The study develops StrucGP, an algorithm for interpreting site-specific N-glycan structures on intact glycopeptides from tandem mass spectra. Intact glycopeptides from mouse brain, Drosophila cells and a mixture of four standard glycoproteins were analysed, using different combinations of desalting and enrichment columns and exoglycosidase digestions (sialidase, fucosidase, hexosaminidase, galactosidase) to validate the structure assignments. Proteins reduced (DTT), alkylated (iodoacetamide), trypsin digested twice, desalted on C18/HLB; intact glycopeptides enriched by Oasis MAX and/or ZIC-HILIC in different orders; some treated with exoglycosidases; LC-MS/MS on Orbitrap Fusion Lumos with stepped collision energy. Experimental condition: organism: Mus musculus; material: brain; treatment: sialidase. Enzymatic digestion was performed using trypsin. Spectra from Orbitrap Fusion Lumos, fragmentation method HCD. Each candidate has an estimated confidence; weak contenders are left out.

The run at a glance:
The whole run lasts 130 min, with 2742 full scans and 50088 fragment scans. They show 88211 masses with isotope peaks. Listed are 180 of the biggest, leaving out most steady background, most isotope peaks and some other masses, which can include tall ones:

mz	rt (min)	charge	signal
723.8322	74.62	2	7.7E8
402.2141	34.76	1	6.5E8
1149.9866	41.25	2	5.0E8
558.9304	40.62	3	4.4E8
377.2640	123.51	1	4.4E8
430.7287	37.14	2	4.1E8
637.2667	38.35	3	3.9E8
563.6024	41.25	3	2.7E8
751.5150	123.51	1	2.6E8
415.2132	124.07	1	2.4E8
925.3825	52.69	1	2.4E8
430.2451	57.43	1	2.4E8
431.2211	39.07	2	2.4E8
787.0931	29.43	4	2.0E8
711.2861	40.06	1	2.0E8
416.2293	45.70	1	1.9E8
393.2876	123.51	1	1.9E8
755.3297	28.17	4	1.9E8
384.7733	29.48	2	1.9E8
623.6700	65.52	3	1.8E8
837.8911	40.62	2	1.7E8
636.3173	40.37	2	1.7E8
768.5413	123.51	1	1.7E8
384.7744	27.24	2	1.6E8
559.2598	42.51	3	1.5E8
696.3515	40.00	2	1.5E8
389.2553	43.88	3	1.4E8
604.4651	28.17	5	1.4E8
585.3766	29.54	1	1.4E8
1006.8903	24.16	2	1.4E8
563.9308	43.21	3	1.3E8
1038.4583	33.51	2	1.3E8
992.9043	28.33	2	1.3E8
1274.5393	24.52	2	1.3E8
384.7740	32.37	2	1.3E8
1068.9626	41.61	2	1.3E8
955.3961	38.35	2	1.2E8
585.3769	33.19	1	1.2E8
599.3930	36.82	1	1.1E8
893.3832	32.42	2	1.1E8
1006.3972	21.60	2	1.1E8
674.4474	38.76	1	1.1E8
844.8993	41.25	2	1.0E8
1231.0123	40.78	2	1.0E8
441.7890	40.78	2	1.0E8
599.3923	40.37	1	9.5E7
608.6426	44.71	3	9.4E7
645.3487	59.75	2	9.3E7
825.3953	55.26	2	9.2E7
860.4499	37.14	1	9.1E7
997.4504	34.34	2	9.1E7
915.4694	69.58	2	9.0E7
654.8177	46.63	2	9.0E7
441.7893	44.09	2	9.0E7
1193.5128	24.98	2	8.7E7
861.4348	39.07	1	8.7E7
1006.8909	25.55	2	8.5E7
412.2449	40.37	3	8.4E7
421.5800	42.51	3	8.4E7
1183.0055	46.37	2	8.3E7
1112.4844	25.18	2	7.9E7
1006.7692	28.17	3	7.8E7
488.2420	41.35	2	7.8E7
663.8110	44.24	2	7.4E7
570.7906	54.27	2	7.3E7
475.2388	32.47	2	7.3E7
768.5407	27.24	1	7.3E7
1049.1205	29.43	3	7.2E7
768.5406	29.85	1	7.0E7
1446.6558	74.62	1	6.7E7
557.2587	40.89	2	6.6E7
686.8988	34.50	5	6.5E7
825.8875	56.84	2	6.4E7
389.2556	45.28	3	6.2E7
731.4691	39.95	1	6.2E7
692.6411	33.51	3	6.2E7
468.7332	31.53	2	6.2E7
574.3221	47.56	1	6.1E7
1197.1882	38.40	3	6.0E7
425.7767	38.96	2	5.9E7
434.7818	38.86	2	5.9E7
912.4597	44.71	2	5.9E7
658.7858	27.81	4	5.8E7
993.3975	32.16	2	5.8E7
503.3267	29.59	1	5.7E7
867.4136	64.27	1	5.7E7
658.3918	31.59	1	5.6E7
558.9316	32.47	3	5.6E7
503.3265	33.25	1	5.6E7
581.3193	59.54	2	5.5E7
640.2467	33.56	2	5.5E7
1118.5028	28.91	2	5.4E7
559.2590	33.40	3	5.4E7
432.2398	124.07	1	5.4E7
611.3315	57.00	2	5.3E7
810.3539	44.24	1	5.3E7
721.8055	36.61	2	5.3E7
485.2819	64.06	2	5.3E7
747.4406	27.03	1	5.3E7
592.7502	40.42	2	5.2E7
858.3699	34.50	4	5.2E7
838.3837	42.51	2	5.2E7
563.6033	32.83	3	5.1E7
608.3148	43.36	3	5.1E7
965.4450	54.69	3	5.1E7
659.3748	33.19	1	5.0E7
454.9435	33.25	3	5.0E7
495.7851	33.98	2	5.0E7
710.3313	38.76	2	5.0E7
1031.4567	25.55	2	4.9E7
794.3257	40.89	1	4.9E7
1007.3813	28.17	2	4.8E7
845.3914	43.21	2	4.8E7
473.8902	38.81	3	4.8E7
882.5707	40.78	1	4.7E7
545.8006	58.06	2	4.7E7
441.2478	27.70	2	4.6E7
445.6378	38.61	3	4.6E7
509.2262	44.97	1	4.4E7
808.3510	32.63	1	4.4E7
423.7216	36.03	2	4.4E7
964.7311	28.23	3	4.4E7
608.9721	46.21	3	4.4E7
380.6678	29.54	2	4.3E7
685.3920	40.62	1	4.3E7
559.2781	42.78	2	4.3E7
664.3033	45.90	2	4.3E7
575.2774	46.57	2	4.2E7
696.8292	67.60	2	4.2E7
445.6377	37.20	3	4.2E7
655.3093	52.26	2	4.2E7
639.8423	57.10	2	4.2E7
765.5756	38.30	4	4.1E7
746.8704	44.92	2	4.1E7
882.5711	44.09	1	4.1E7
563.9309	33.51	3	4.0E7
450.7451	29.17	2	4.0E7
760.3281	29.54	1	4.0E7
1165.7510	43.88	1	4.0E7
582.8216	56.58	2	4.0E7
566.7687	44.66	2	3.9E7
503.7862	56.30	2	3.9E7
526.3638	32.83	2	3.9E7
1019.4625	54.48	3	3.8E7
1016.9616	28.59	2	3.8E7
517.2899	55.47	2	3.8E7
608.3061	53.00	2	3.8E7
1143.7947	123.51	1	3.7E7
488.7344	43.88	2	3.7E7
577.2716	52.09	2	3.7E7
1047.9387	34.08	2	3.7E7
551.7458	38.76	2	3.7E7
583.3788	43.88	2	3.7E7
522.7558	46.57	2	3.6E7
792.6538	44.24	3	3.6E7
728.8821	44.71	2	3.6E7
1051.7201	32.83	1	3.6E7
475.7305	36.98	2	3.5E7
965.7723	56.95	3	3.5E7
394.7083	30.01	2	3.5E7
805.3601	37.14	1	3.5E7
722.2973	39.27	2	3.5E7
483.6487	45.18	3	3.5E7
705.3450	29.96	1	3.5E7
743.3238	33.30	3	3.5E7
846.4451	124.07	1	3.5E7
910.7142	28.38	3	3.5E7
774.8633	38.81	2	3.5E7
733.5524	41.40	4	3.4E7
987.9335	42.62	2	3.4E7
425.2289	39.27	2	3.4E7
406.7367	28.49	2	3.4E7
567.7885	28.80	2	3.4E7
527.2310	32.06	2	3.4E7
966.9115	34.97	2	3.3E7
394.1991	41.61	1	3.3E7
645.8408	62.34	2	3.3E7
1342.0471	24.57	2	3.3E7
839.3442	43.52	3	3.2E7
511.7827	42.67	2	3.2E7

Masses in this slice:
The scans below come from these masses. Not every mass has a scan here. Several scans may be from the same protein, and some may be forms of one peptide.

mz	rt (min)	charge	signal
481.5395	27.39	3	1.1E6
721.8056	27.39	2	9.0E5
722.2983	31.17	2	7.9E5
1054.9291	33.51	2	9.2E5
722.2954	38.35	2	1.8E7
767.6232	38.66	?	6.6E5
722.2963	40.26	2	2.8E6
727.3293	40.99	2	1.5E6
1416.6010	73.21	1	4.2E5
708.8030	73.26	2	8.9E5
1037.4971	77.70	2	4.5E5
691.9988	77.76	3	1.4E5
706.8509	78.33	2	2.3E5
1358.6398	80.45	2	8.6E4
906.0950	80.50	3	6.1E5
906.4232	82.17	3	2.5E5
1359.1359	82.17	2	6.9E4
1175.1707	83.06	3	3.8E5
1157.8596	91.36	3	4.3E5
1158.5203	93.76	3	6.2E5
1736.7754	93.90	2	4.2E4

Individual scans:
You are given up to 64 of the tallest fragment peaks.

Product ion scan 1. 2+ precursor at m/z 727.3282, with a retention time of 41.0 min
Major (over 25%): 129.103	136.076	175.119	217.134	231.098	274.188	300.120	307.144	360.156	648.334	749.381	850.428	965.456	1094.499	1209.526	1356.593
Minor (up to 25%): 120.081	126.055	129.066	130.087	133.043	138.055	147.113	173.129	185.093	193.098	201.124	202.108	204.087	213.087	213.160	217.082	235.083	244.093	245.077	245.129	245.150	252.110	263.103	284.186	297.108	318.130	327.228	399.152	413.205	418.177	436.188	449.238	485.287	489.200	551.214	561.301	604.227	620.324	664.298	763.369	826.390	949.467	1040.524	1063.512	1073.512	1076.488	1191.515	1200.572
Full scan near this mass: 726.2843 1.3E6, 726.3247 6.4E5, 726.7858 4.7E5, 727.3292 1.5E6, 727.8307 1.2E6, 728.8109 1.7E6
Annotated peaks: y1 = 175.119, y2 = 274.188, y5 = 561.301, y6 = 648.334, y7 = 749.381, y8 = 850.428, y9 = 965.456, y10 = 1094.499, y11 = 1209.526, y12 = 1356.593, b2 = 245.129, b3 = 360.156, b4 = 489.200, b5 = 604.227, y10-18 = 1076.488, y11-18 = 1191.515, a2 = 217.134, int TE-18 = 213.087, int DT = 217.082, int TE = 231.098, int DE = 245.077, int FD = 263.103, int DTT-18 = 300.120, int DTT = 318.130, imm. F = 120.081
Sequence: PFDEDTTSGTEVR
Estimated confidence: high, 99%

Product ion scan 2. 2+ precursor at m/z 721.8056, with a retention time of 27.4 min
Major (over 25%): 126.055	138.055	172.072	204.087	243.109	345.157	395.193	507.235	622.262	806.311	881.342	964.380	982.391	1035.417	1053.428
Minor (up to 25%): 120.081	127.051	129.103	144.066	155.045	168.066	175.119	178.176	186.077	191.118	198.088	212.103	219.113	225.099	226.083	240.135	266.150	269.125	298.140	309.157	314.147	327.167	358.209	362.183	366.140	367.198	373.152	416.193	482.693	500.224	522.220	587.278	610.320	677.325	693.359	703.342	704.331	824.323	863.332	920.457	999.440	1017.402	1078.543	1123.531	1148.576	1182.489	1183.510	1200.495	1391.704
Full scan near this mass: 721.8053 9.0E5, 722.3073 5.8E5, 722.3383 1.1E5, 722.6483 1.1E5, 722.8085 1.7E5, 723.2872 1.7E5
Annotated peaks: y1 = 175.119, y4 = 507.235, y5 = 622.262, y7 = 824.323, y8 = 881.342, y9 = 982.391, y10 = 1053.428, y11 = 1200.495, b2 = 172.072, b3 = 243.109, y7-18 = 806.311, y8-18 = 863.332, y9-18 = 964.380, y9-18^2 = 482.693, y10-18 = 1035.417, y11-18 = 1182.489, b2-17 = 155.045, b3-18 = 225.099, b3-17 = 226.083, b4-17 = 373.152, int AF-28 = 191.118, int AF = 219.113, imm. F = 120.081
Sequence: GNAFATGSDDATC[+57.0215]R
Estimated confidence: high, 99%

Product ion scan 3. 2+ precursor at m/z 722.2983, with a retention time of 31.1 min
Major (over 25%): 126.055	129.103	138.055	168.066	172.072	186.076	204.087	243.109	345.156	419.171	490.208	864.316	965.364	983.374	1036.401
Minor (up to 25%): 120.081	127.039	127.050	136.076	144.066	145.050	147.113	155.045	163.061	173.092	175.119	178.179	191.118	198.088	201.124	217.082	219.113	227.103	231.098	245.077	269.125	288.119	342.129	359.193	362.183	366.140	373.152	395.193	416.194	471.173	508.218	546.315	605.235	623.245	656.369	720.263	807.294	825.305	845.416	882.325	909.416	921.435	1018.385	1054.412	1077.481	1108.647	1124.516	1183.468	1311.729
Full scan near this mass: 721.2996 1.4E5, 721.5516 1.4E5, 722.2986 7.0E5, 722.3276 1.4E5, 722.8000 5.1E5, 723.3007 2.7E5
Annotated peaks: -
Sequence: none found

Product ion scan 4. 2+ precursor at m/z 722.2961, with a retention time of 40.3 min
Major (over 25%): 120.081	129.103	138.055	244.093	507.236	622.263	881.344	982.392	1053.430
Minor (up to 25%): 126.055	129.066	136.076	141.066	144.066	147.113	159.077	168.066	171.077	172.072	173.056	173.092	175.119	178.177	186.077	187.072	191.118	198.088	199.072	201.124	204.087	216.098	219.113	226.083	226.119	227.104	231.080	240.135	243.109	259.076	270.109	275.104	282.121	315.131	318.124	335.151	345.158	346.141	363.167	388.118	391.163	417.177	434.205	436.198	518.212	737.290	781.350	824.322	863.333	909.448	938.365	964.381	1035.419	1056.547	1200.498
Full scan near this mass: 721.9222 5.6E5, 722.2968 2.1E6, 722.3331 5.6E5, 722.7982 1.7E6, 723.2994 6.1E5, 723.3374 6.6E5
Relative to scan 2, this peptide measures about 0.98 Da heavier. Shared peaks include that scan's y1, y4, y5, y7, y8, y9, y10 and y11. Shifted by that mass: that scan's b2 to 173.056, b3 to 244.093.
Annotated peaks: y1 = 175.119, y2 = 335.151, y3 = 436.198, y4 = 507.236, y5 = 622.263, y6 = 737.290, y7 = 824.322, y8 = 881.344, y9 = 982.392, y10 = 1053.430, y11 = 1200.498, b2 = 173.056, b3 = 244.093, b4 = 391.163, y2-17 = 318.124, y8-18 = 863.333, y9-18 = 964.381, y10-18 = 1035.419, y10-18^2 = 518.212, b3-18 = 226.083, a3 = 216.098, a4 = 363.167, int TG-18 = 141.066, int TG = 159.077, int AT = 173.092, int N[+0.9840]A = 187.072, int AF-28 = 191.118, int AF = 219.113, imm. F = 120.081
Sequence: GN[+0.9840]AFATGSDDATC[+57.0215]R
Estimated confidence: high, 98%

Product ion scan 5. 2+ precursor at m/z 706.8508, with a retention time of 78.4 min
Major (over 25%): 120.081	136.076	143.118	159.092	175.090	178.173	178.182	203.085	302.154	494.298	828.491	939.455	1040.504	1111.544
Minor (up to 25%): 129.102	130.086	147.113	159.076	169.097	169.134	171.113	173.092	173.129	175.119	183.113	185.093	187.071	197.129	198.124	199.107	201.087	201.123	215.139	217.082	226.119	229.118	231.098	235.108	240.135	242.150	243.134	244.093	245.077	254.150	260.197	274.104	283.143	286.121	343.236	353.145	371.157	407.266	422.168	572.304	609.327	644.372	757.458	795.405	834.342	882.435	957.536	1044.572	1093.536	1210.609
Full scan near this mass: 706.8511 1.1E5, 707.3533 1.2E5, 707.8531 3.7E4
Annotated peaks: y1 = 147.113, y2 = 260.197, y3 = 407.266, y4 = 494.298, y5 = 609.327, y6 = 795.405, y7 = 882.435, y8 = 939.455, y9 = 1040.504, y10 = 1111.544, y11 = 1210.609, b2 = 203.085, b3 = 302.154, y1-18 = 129.102, y1-17 = 130.086, y10-18 = 1093.536, a2 = 175.090, int AV-28 = 143.118, int TG = 159.076, int AV = 171.113, int AT = 173.092, int SF = 235.108, int AVA = 242.150, imm. F = 120.081, imm. W = 159.092
Sequence: MAVATGSWDSFLK
Estimated confidence: high, 99%

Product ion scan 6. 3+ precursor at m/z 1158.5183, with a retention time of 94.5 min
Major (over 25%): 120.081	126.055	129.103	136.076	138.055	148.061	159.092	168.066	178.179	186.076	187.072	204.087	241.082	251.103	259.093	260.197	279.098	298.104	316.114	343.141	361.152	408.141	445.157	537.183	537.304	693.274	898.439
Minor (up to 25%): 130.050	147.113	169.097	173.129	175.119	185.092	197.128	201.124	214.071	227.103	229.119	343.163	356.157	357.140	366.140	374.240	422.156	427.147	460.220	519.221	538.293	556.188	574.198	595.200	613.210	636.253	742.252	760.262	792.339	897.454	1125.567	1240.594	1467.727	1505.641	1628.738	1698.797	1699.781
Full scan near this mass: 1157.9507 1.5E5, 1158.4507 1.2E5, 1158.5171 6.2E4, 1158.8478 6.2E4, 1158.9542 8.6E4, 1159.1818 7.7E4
Annotated peaks: y1 = 147.113, y2 = 260.197, y3 = 374.240, y4 = 537.304, y7 = 897.454, y9 = 1125.567, y10 = 1240.594, y13 = 1467.727, y15 = 1698.797, b3 = 361.152, b4 = 460.220, y1-18 = 129.103, b3-18 = 343.141, int GGLD = 343.163, int PSGN[+0.9840] = 357.140, imm. Y = 136.076, imm. W = 159.092
Sequence: SSWVMTC[+57.0215]AYAPSGN[+0.9840]YVAC[+57.0215]GGLDN[+0.9840]IC[+57.0215]SIYNLK
Estimated confidence: low, 45%
Other contenders: SSWVMTC[+57.0215]AYAPSGNYVAC[+57.0215]GGLDNIC[+57.0215]SIYN[+0.9840]LK isolated at M+1 (very low, 25%); SSWVMTC[+57.0215]AYAPSGN[+0.9840]YVAC[+57.0215]GGLDNIC[+57.0215]SIYN[+0.9840]LK (very low, 15%); anything else (very low, 15%)

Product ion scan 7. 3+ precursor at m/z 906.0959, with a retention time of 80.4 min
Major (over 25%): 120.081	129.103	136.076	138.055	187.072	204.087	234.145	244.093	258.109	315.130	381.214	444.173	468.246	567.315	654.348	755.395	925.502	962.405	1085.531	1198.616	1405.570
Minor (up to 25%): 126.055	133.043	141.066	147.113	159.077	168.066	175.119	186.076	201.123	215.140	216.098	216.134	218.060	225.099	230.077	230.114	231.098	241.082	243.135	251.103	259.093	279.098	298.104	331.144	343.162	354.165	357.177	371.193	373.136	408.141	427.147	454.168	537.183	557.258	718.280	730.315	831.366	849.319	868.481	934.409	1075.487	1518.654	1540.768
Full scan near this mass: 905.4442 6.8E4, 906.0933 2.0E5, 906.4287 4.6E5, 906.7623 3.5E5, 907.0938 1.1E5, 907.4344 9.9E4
Annotated peaks: y1 = 147.113, y2 = 234.145, y3 = 381.214, y4 = 468.246, y5 = 567.315, y6 = 654.348, y7 = 755.395, y8 = 868.481, y9 = 925.502, y10 = 1085.531, y11 = 1198.616, y14 = 1540.768, b2 = 187.072, b3 = 315.130, b4 = 444.173, b5 = 557.258, b12 = 1405.570, b13 = 1518.654, b19^2 = 1075.487, y1-18 = 129.103, y2-18 = 216.134, b3-17 = 298.104, b4-17 = 427.147, a2 = 159.077, int IT = 215.140, int DQ-28 = 216.098, int C[+57.0215]G = 218.060, int SH = 225.099, int DN = 230.077, int QE-28 = 230.114, int EL = 243.135, int DQ = 244.093, int YS = 251.103, int QE = 258.109, int IC[+57.0215]G = 331.144, int DNI = 343.162, int QEL = 371.193, int DQE = 373.136, int SHDN = 454.168, imm. F = 120.081, imm. C(cam) = 133.043, imm. Y = 136.076
Sequence: ADQELMTYSHDNIIC[+57.0215]GITSVSFSK
Estimated confidence: high, 99%

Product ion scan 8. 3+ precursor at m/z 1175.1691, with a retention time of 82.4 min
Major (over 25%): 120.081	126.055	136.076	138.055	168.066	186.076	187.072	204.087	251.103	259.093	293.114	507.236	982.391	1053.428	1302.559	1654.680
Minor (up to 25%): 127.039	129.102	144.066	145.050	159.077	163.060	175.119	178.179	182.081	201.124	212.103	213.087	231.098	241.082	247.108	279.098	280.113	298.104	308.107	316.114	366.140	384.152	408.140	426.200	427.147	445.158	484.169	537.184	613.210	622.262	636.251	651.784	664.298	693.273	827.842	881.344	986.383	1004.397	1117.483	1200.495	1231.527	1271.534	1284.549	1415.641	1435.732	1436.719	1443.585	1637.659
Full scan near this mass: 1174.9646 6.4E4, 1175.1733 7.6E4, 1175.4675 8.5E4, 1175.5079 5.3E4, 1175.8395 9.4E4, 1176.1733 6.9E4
Against scan 4, the neutral mass is about 2079.91 Da heavier. Recurring here: scan 4's y1, y4, y5, y8, y9, y10 and y11.
Annotated peaks: y1 = 175.119, y4 = 507.236, y5 = 622.262, y8 = 881.344, y9 = 982.391, y10 = 1053.428, y11 = 1200.495, y12 = 1271.534, y14 = 1443.585, y16 = 1654.680, y16^2 = 827.842, b2 = 231.098, b9 = 1004.397, b10 = 1117.483, b11 = 1231.527, b12 = 1302.559, b12^2 = 651.784, b13 = 1415.641, y16-17 = 1637.659, b2-18 = 213.087, b9-18 = 986.383, b12-18 = 1284.549, int PNGN[+0.9840] = 384.152, imm. F = 120.081
Sequence: Q[+0.9840]TFTGHESDINAIC[+57.0215]FFPNGN[+0.9840]AFATGSDDATC[+57.0215]R
Estimated confidence: medium, 80%
Other contenders: Q[+0.9840]TFTGHESDINAIC[+57.0215]FFPN[+0.9840]GNAFATGSDDATC[+57.0215]R (very low, 15%)

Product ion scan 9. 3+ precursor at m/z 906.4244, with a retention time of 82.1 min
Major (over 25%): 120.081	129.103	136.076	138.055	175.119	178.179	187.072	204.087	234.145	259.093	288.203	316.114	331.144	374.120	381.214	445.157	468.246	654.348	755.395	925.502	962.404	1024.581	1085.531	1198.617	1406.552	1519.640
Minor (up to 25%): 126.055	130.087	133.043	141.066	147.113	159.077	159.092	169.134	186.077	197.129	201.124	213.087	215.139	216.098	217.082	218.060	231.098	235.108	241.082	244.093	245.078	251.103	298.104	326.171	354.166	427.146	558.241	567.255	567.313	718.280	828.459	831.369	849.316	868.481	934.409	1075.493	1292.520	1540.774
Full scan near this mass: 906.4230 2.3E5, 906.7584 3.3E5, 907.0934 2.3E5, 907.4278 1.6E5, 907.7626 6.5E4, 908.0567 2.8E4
Relative to scan 7, this peptide measures about 0.99 Da heavier. The peaks in common include that scan's y5, y6, y7, y8, y9, y10, y11 and y14. Shifted by that mass: that scan's b3 to 316.114, b4 to 445.157, b5 to 558.241, b12 to 1406.552, b13 to 1519.640.
Annotated peaks: y1 = 147.113, y2 = 234.145, y3 = 381.214, y4 = 468.246, y5 = 567.313, y6 = 654.348, y7 = 755.395, y8 = 868.481, y9 = 925.502, y10 = 1085.531, y11 = 1198.617, y14 = 1540.774, b2 = 187.072, b3 = 316.114, b4 = 445.157, b5 = 558.241, b11 = 1292.520, b12 = 1406.552, b13 = 1519.640, y1-18 = 129.103, y1-17 = 130.087, b3-18 = 298.104, b4-18 = 427.146, a2 = 159.077, int IT-18 = 197.129, int IT = 215.139, int DQ[+0.9840]-28 = 217.082, int C[+57.0215]G = 218.060, int Q[+0.9840]E-28 = 231.098, int SF = 235.108, int Q[+0.9840]E-18 = 241.082, int DQ[+0.9840] = 245.078, int YS = 251.103, int Q[+0.9840]E = 259.093, int IC[+57.0215]G = 331.144, int DQ[+0.9840]E = 374.120, imm. F = 120.081, imm. C(cam) = 133.043, imm. Y = 136.076
Sequence: ADQ[+0.9840]ELMTYSHDNIIC[+57.0215]GITSVSFSK
Estimated confidence: high, 99%

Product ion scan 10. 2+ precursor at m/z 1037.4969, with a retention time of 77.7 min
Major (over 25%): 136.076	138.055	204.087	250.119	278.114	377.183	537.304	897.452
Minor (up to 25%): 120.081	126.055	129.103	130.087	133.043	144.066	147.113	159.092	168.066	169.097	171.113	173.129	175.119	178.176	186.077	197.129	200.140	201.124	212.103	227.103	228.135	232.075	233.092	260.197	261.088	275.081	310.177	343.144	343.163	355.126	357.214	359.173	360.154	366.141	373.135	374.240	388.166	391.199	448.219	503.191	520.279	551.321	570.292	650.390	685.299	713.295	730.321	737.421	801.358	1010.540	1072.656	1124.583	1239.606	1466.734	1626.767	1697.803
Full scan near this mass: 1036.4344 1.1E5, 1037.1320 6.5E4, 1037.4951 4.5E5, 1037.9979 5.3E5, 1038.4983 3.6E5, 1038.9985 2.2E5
Annotated peaks: y1 = 147.113, y2 = 260.197, y3 = 374.240, y4 = 537.304, y5 = 650.390, y6 = 737.421, y7 = 897.452, y8 = 1010.540, y9 = 1124.583, y10 = 1239.606, y13 = 1466.734, y14 = 1626.767, y15 = 1697.803, b2 = 278.114, b3 = 377.183, b4 = 448.219, y1-18 = 129.103, y1-17 = 130.087, y3-17 = 357.214, y4-17 = 520.279, b2-17 = 261.088, b3-18 = 359.173, b3-17 = 360.154, a2 = 250.119, int VA = 171.113, int SI-28 = 173.129, int NI-28 = 200.140, int SI = 201.124, int NI = 228.135, int AC[+57.0215] = 232.075, int C[+57.0215]GG = 275.081, int LDN = 343.163, int NIC[+57.0215] = 388.166, int IYN = 391.199, int DNIC[+57.0215] = 503.191, imm. C(cam) = 133.043, imm. Y = 136.076
Sequence: NYVAC[+57.0215]GGLDNIC[+57.0215]SIYNLK
Estimated confidence: high, 99%

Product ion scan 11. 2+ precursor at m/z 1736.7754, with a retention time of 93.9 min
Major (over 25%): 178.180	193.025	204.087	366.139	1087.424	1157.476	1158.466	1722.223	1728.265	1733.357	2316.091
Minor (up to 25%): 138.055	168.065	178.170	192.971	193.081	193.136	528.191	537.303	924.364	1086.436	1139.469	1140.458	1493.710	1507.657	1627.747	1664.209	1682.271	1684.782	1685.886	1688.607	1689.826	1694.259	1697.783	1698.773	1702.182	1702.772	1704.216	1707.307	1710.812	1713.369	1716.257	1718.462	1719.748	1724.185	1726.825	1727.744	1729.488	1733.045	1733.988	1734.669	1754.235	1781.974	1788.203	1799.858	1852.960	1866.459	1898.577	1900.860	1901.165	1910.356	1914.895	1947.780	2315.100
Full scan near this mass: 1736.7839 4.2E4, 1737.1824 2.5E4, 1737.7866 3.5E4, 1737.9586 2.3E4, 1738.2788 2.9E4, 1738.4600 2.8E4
Annotated peaks: -
Sequence: unknown

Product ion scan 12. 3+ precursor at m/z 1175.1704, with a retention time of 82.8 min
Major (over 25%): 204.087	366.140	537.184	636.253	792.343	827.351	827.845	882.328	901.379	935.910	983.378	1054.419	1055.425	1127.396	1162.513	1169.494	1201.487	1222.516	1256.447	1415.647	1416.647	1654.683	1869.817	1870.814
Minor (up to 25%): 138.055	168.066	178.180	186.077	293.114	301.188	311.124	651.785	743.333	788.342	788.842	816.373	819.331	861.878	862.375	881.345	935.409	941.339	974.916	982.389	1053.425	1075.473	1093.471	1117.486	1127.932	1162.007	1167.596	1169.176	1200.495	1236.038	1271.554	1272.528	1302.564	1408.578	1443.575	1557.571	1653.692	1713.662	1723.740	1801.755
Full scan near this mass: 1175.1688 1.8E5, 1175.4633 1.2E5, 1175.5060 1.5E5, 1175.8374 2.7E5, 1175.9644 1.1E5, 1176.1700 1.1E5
Annotated peaks: y8 = 881.345, y9 = 982.389, y10 = 1053.425, y11 = 1200.495, y12 = 1271.554, y14 = 1443.575, y16 = 1654.683, y16^2 = 827.845, y17 = 1801.755, y17^2 = 901.379, y18^2 = 974.916, b10 = 1117.486, b12 = 1302.564, b12^2 = 651.785, b13 = 1415.647, b14^2 = 788.342, b15^2 = 861.878, b16 = 1869.817, b16^2 = 935.409, b21^2 = 1162.513, b22^2 = 1236.038, y16-17^2 = 819.331, prec-18^3 = 1169.176, prec-17^3 = 1169.494, b14^2 isotope = 788.842, b15^2 isotope = 862.375, b16^2 isotope = 935.910, b13 isotope = 1416.647, b16 isotope = 1870.814
Sequence: Q[+0.9840]TFTGHESDINAIC[+57.0215]FFPNGN[+0.9840]AFATGSDDATC[+57.0215]R
Estimated confidence: low, 40%
Other contenders: Q[+0.9840]TFTGHESDINAIC[+57.0215]FFPN[+0.9840]GNAFATGSDDATC[+57.0215]R (very low, 25%); QTFTGHESDIN[+0.9840]AIC[+57.0215]FFPNGN[+0.9840]AFATGSDDATC[+57.0215]R (very low, 5%); anything else (very low, 30%)

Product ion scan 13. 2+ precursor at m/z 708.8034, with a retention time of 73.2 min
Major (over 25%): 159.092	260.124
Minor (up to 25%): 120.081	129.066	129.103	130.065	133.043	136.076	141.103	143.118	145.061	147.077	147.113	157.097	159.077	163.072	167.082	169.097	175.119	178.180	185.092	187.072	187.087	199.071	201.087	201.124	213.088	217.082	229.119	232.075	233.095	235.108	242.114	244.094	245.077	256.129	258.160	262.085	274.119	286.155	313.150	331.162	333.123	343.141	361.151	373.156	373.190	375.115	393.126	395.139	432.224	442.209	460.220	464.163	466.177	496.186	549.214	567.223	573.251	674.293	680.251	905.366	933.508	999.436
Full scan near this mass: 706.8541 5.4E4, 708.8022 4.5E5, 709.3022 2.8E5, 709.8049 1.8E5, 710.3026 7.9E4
Annotated peaks: y2 = 163.072, y3 = 260.124, y4 = 331.162, b3 = 361.151, b4 = 460.220, y2-18 = 145.061, y3-18 = 242.114, y4-18 = 313.150, b3-18 = 343.141, b4-18 = 442.209, b5-18 = 573.251, b6-18 = 674.293, b8-18 = 905.366, a2 = 147.077, a4 = 432.224, int AP-28 = 141.103, int PS-28 = 157.097, int PS-18 = 167.082, int AP = 169.097, int PS = 185.092, int C[+57.0215]A = 232.075, int MT = 233.095, int AY = 235.108, int APS = 256.129, int WV-28 = 258.160, int TC[+57.0215] = 262.085, int SW = 274.119, int WV = 286.155, int TC[+57.0215]A = 333.123, int SWV = 373.190, int MTC[+57.0215]-18 = 375.115, int MTC[+57.0215] = 393.126, int C[+57.0215]AY = 395.139, int MTC[+57.0215]A = 464.163, int C[+57.0215]AYA = 466.177, int TC[+57.0215]AY = 496.186, imm. C(cam) = 133.043, imm. Y = 136.076, imm. W = 159.092
Sequence: SSWVMTC[+57.0215]AYAPSG
Estimated confidence: fairly high, 90%

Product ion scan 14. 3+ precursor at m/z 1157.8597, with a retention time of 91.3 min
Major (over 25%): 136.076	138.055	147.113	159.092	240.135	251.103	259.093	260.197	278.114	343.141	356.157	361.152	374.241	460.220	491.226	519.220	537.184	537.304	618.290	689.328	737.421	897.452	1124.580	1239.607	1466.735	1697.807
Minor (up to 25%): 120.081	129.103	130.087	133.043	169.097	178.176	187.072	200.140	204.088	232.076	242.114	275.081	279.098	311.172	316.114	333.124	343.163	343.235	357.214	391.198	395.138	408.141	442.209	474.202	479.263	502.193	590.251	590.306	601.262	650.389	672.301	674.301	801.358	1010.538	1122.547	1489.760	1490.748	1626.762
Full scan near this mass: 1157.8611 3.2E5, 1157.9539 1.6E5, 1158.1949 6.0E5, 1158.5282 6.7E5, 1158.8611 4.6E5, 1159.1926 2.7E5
Relative to scan 10, this peptide measures about 1397.58 Da heavier. Shared peaks include that scan's y6, y7, y8, y9, y10, y13, y14 and y15.
Annotated peaks: y1 = 147.113, y2 = 260.197, y3 = 374.241, y4 = 537.304, y5 = 650.389, y6 = 737.421, y7 = 897.452, y8 = 1010.538, y9 = 1124.580, y10 = 1239.607, y13 = 1466.735, y14 = 1626.762, y15 = 1697.807, b3 = 361.152, b4 = 460.220, y1-18 = 129.103, y1-17 = 130.087, y3-17 = 357.214, b3-18 = 343.141, b4-18 = 442.209, b6-18 = 674.301, int AP = 169.097, int C[+57.0215]A = 232.076, int PSG = 242.114, int C[+57.0215]GG = 275.081, int NY = 278.114, int TC[+57.0215]A = 333.124, int LDN = 343.163, int PSGN = 356.157, int IYN = 391.198, int C[+57.0215]AY = 395.138, int PSGNY = 519.220, int PSGNYV = 618.290, imm. C(cam) = 133.043, imm. Y = 136.076, imm. W = 159.092
Sequence: SSWVMTC[+57.0215]AYAPSGNYVAC[+57.0215]GGLDNIC[+57.0215]SIYNLK
Estimated confidence: high, 99%

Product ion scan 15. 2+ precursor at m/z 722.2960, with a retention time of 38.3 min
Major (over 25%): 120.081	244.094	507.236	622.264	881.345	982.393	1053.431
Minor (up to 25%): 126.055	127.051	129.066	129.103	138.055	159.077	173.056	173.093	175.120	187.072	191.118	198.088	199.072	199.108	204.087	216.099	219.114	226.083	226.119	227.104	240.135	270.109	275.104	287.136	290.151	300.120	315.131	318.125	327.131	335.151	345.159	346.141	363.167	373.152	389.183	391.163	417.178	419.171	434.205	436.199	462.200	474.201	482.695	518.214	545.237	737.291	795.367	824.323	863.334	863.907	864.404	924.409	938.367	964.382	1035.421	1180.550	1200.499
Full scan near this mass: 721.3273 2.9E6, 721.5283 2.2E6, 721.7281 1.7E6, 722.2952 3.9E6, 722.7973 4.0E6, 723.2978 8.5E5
The same precursor as scan 4, but 2 min earlier. Recurring here: that scan's y4, y5, y6, y7, y8, y9, y10 and y11.
Annotated peaks: y1 = 175.120, y2 = 335.151, y3 = 436.199, y4 = 507.236, y5 = 622.264, y6 = 737.291, y7 = 824.323, y8 = 881.345, y9 = 982.393, y10 = 1053.431, y11 = 1200.499, b2 = 173.056, b3 = 244.094, b4 = 391.163, b5 = 462.200, y2-17 = 318.125, y3-17 = 419.171, y8-18 = 863.334, y9-18 = 964.382, y9-18^2 = 482.695, y10-18 = 1035.421, y10-18^2 = 518.214, b3-18 = 226.083, b4-18 = 373.152, b6-18 = 545.237, a3 = 216.099, a4 = 363.167, a5 = 434.205, int TG = 159.077, int AT = 173.093, int N[+0.9840]A = 187.072, int AF-28 = 191.118, int AF = 219.114, int AFA = 290.151, imm. F = 120.081
Sequence: GN[+0.9840]AFATGSDDATC[+57.0215]R
Estimated confidence: high, 99%

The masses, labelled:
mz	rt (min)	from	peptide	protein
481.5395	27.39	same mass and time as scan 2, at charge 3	GNAFATGSDDATC[+57.0215]R	Gnb1
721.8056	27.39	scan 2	GNAFATGSDDATC[+57.0215]R	Gnb1
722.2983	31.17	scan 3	unassigned	-
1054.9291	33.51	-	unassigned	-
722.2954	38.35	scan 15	GN[+0.9840]AFATGSDDATC[+57.0215]R	Gnb1
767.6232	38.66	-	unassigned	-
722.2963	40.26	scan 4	GN[+0.9840]AFATGSDDATC[+57.0215]R	Gnb1
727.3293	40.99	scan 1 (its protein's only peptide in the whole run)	PFDEDTTSGTEVR	Pacsin2 (rests on one peptide)
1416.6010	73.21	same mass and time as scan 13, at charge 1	SSWVMTC[+57.0215]AYAPSG	Gnb1 (or a close relative)
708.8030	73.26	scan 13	SSWVMTC[+57.0215]AYAPSG	Gnb1 (or a close relative)
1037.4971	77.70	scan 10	NYVAC[+57.0215]GGLDNIC[+57.0215]SIYNLK	Gnb1 (or a close relative)
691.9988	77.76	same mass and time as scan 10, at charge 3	NYVAC[+57.0215]GGLDNIC[+57.0215]SIYNLK	Gnb1 (or a close relative)
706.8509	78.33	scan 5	MAVATGSWDSFLK	Gnb1 (or a close relative)
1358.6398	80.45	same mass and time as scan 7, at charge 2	ADQELMTYSHDNIIC[+57.0215]GITSVSFSK	Gnb1
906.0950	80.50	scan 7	ADQELMTYSHDNIIC[+57.0215]GITSVSFSK	Gnb1
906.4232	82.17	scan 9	ADQ[+0.9840]ELMTYSHDNIIC[+57.0215]GITSVSFSK	Gnb1
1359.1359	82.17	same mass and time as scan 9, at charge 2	ADQ[+0.9840]ELMTYSHDNIIC[+57.0215]GITSVSFSK	Gnb1
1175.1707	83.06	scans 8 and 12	Q[+0.9840]TFTGHESDINAIC[+57.0215]FFPNGN[+0.9840]AFATGSDDATC[+57.0215]R (site uncertain)	Gnb1
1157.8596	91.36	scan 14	SSWVMTC[+57.0215]AYAPSGNYVAC[+57.0215]GGLDNIC[+57.0215]SIYNLK	Gnb1 (or a close relative)
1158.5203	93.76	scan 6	SSWVMTC[+57.0215]AYAPSGN[+0.9840]YVAC[+57.0215]GGLDN[+0.9840]IC[+57.0215]SIYNLK (modification uncertain)	Gnb1 (or a close relative)
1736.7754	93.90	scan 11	unassigned	-

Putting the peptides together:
- Scans 2, 4, 5, 6, 7, 8, 9, 10, 13, 14 and 15: 7 peptides of Guanine nucleotide-binding protein G(I)/G(S)/G(T) subunit beta-1 (Gnb1, P62874). These scans cover residues 97-127, 220-251, 257-280 and 325-337 of its 340 residues. 4 of the peptides could also come from a close relative. Scan 12 may belong here too.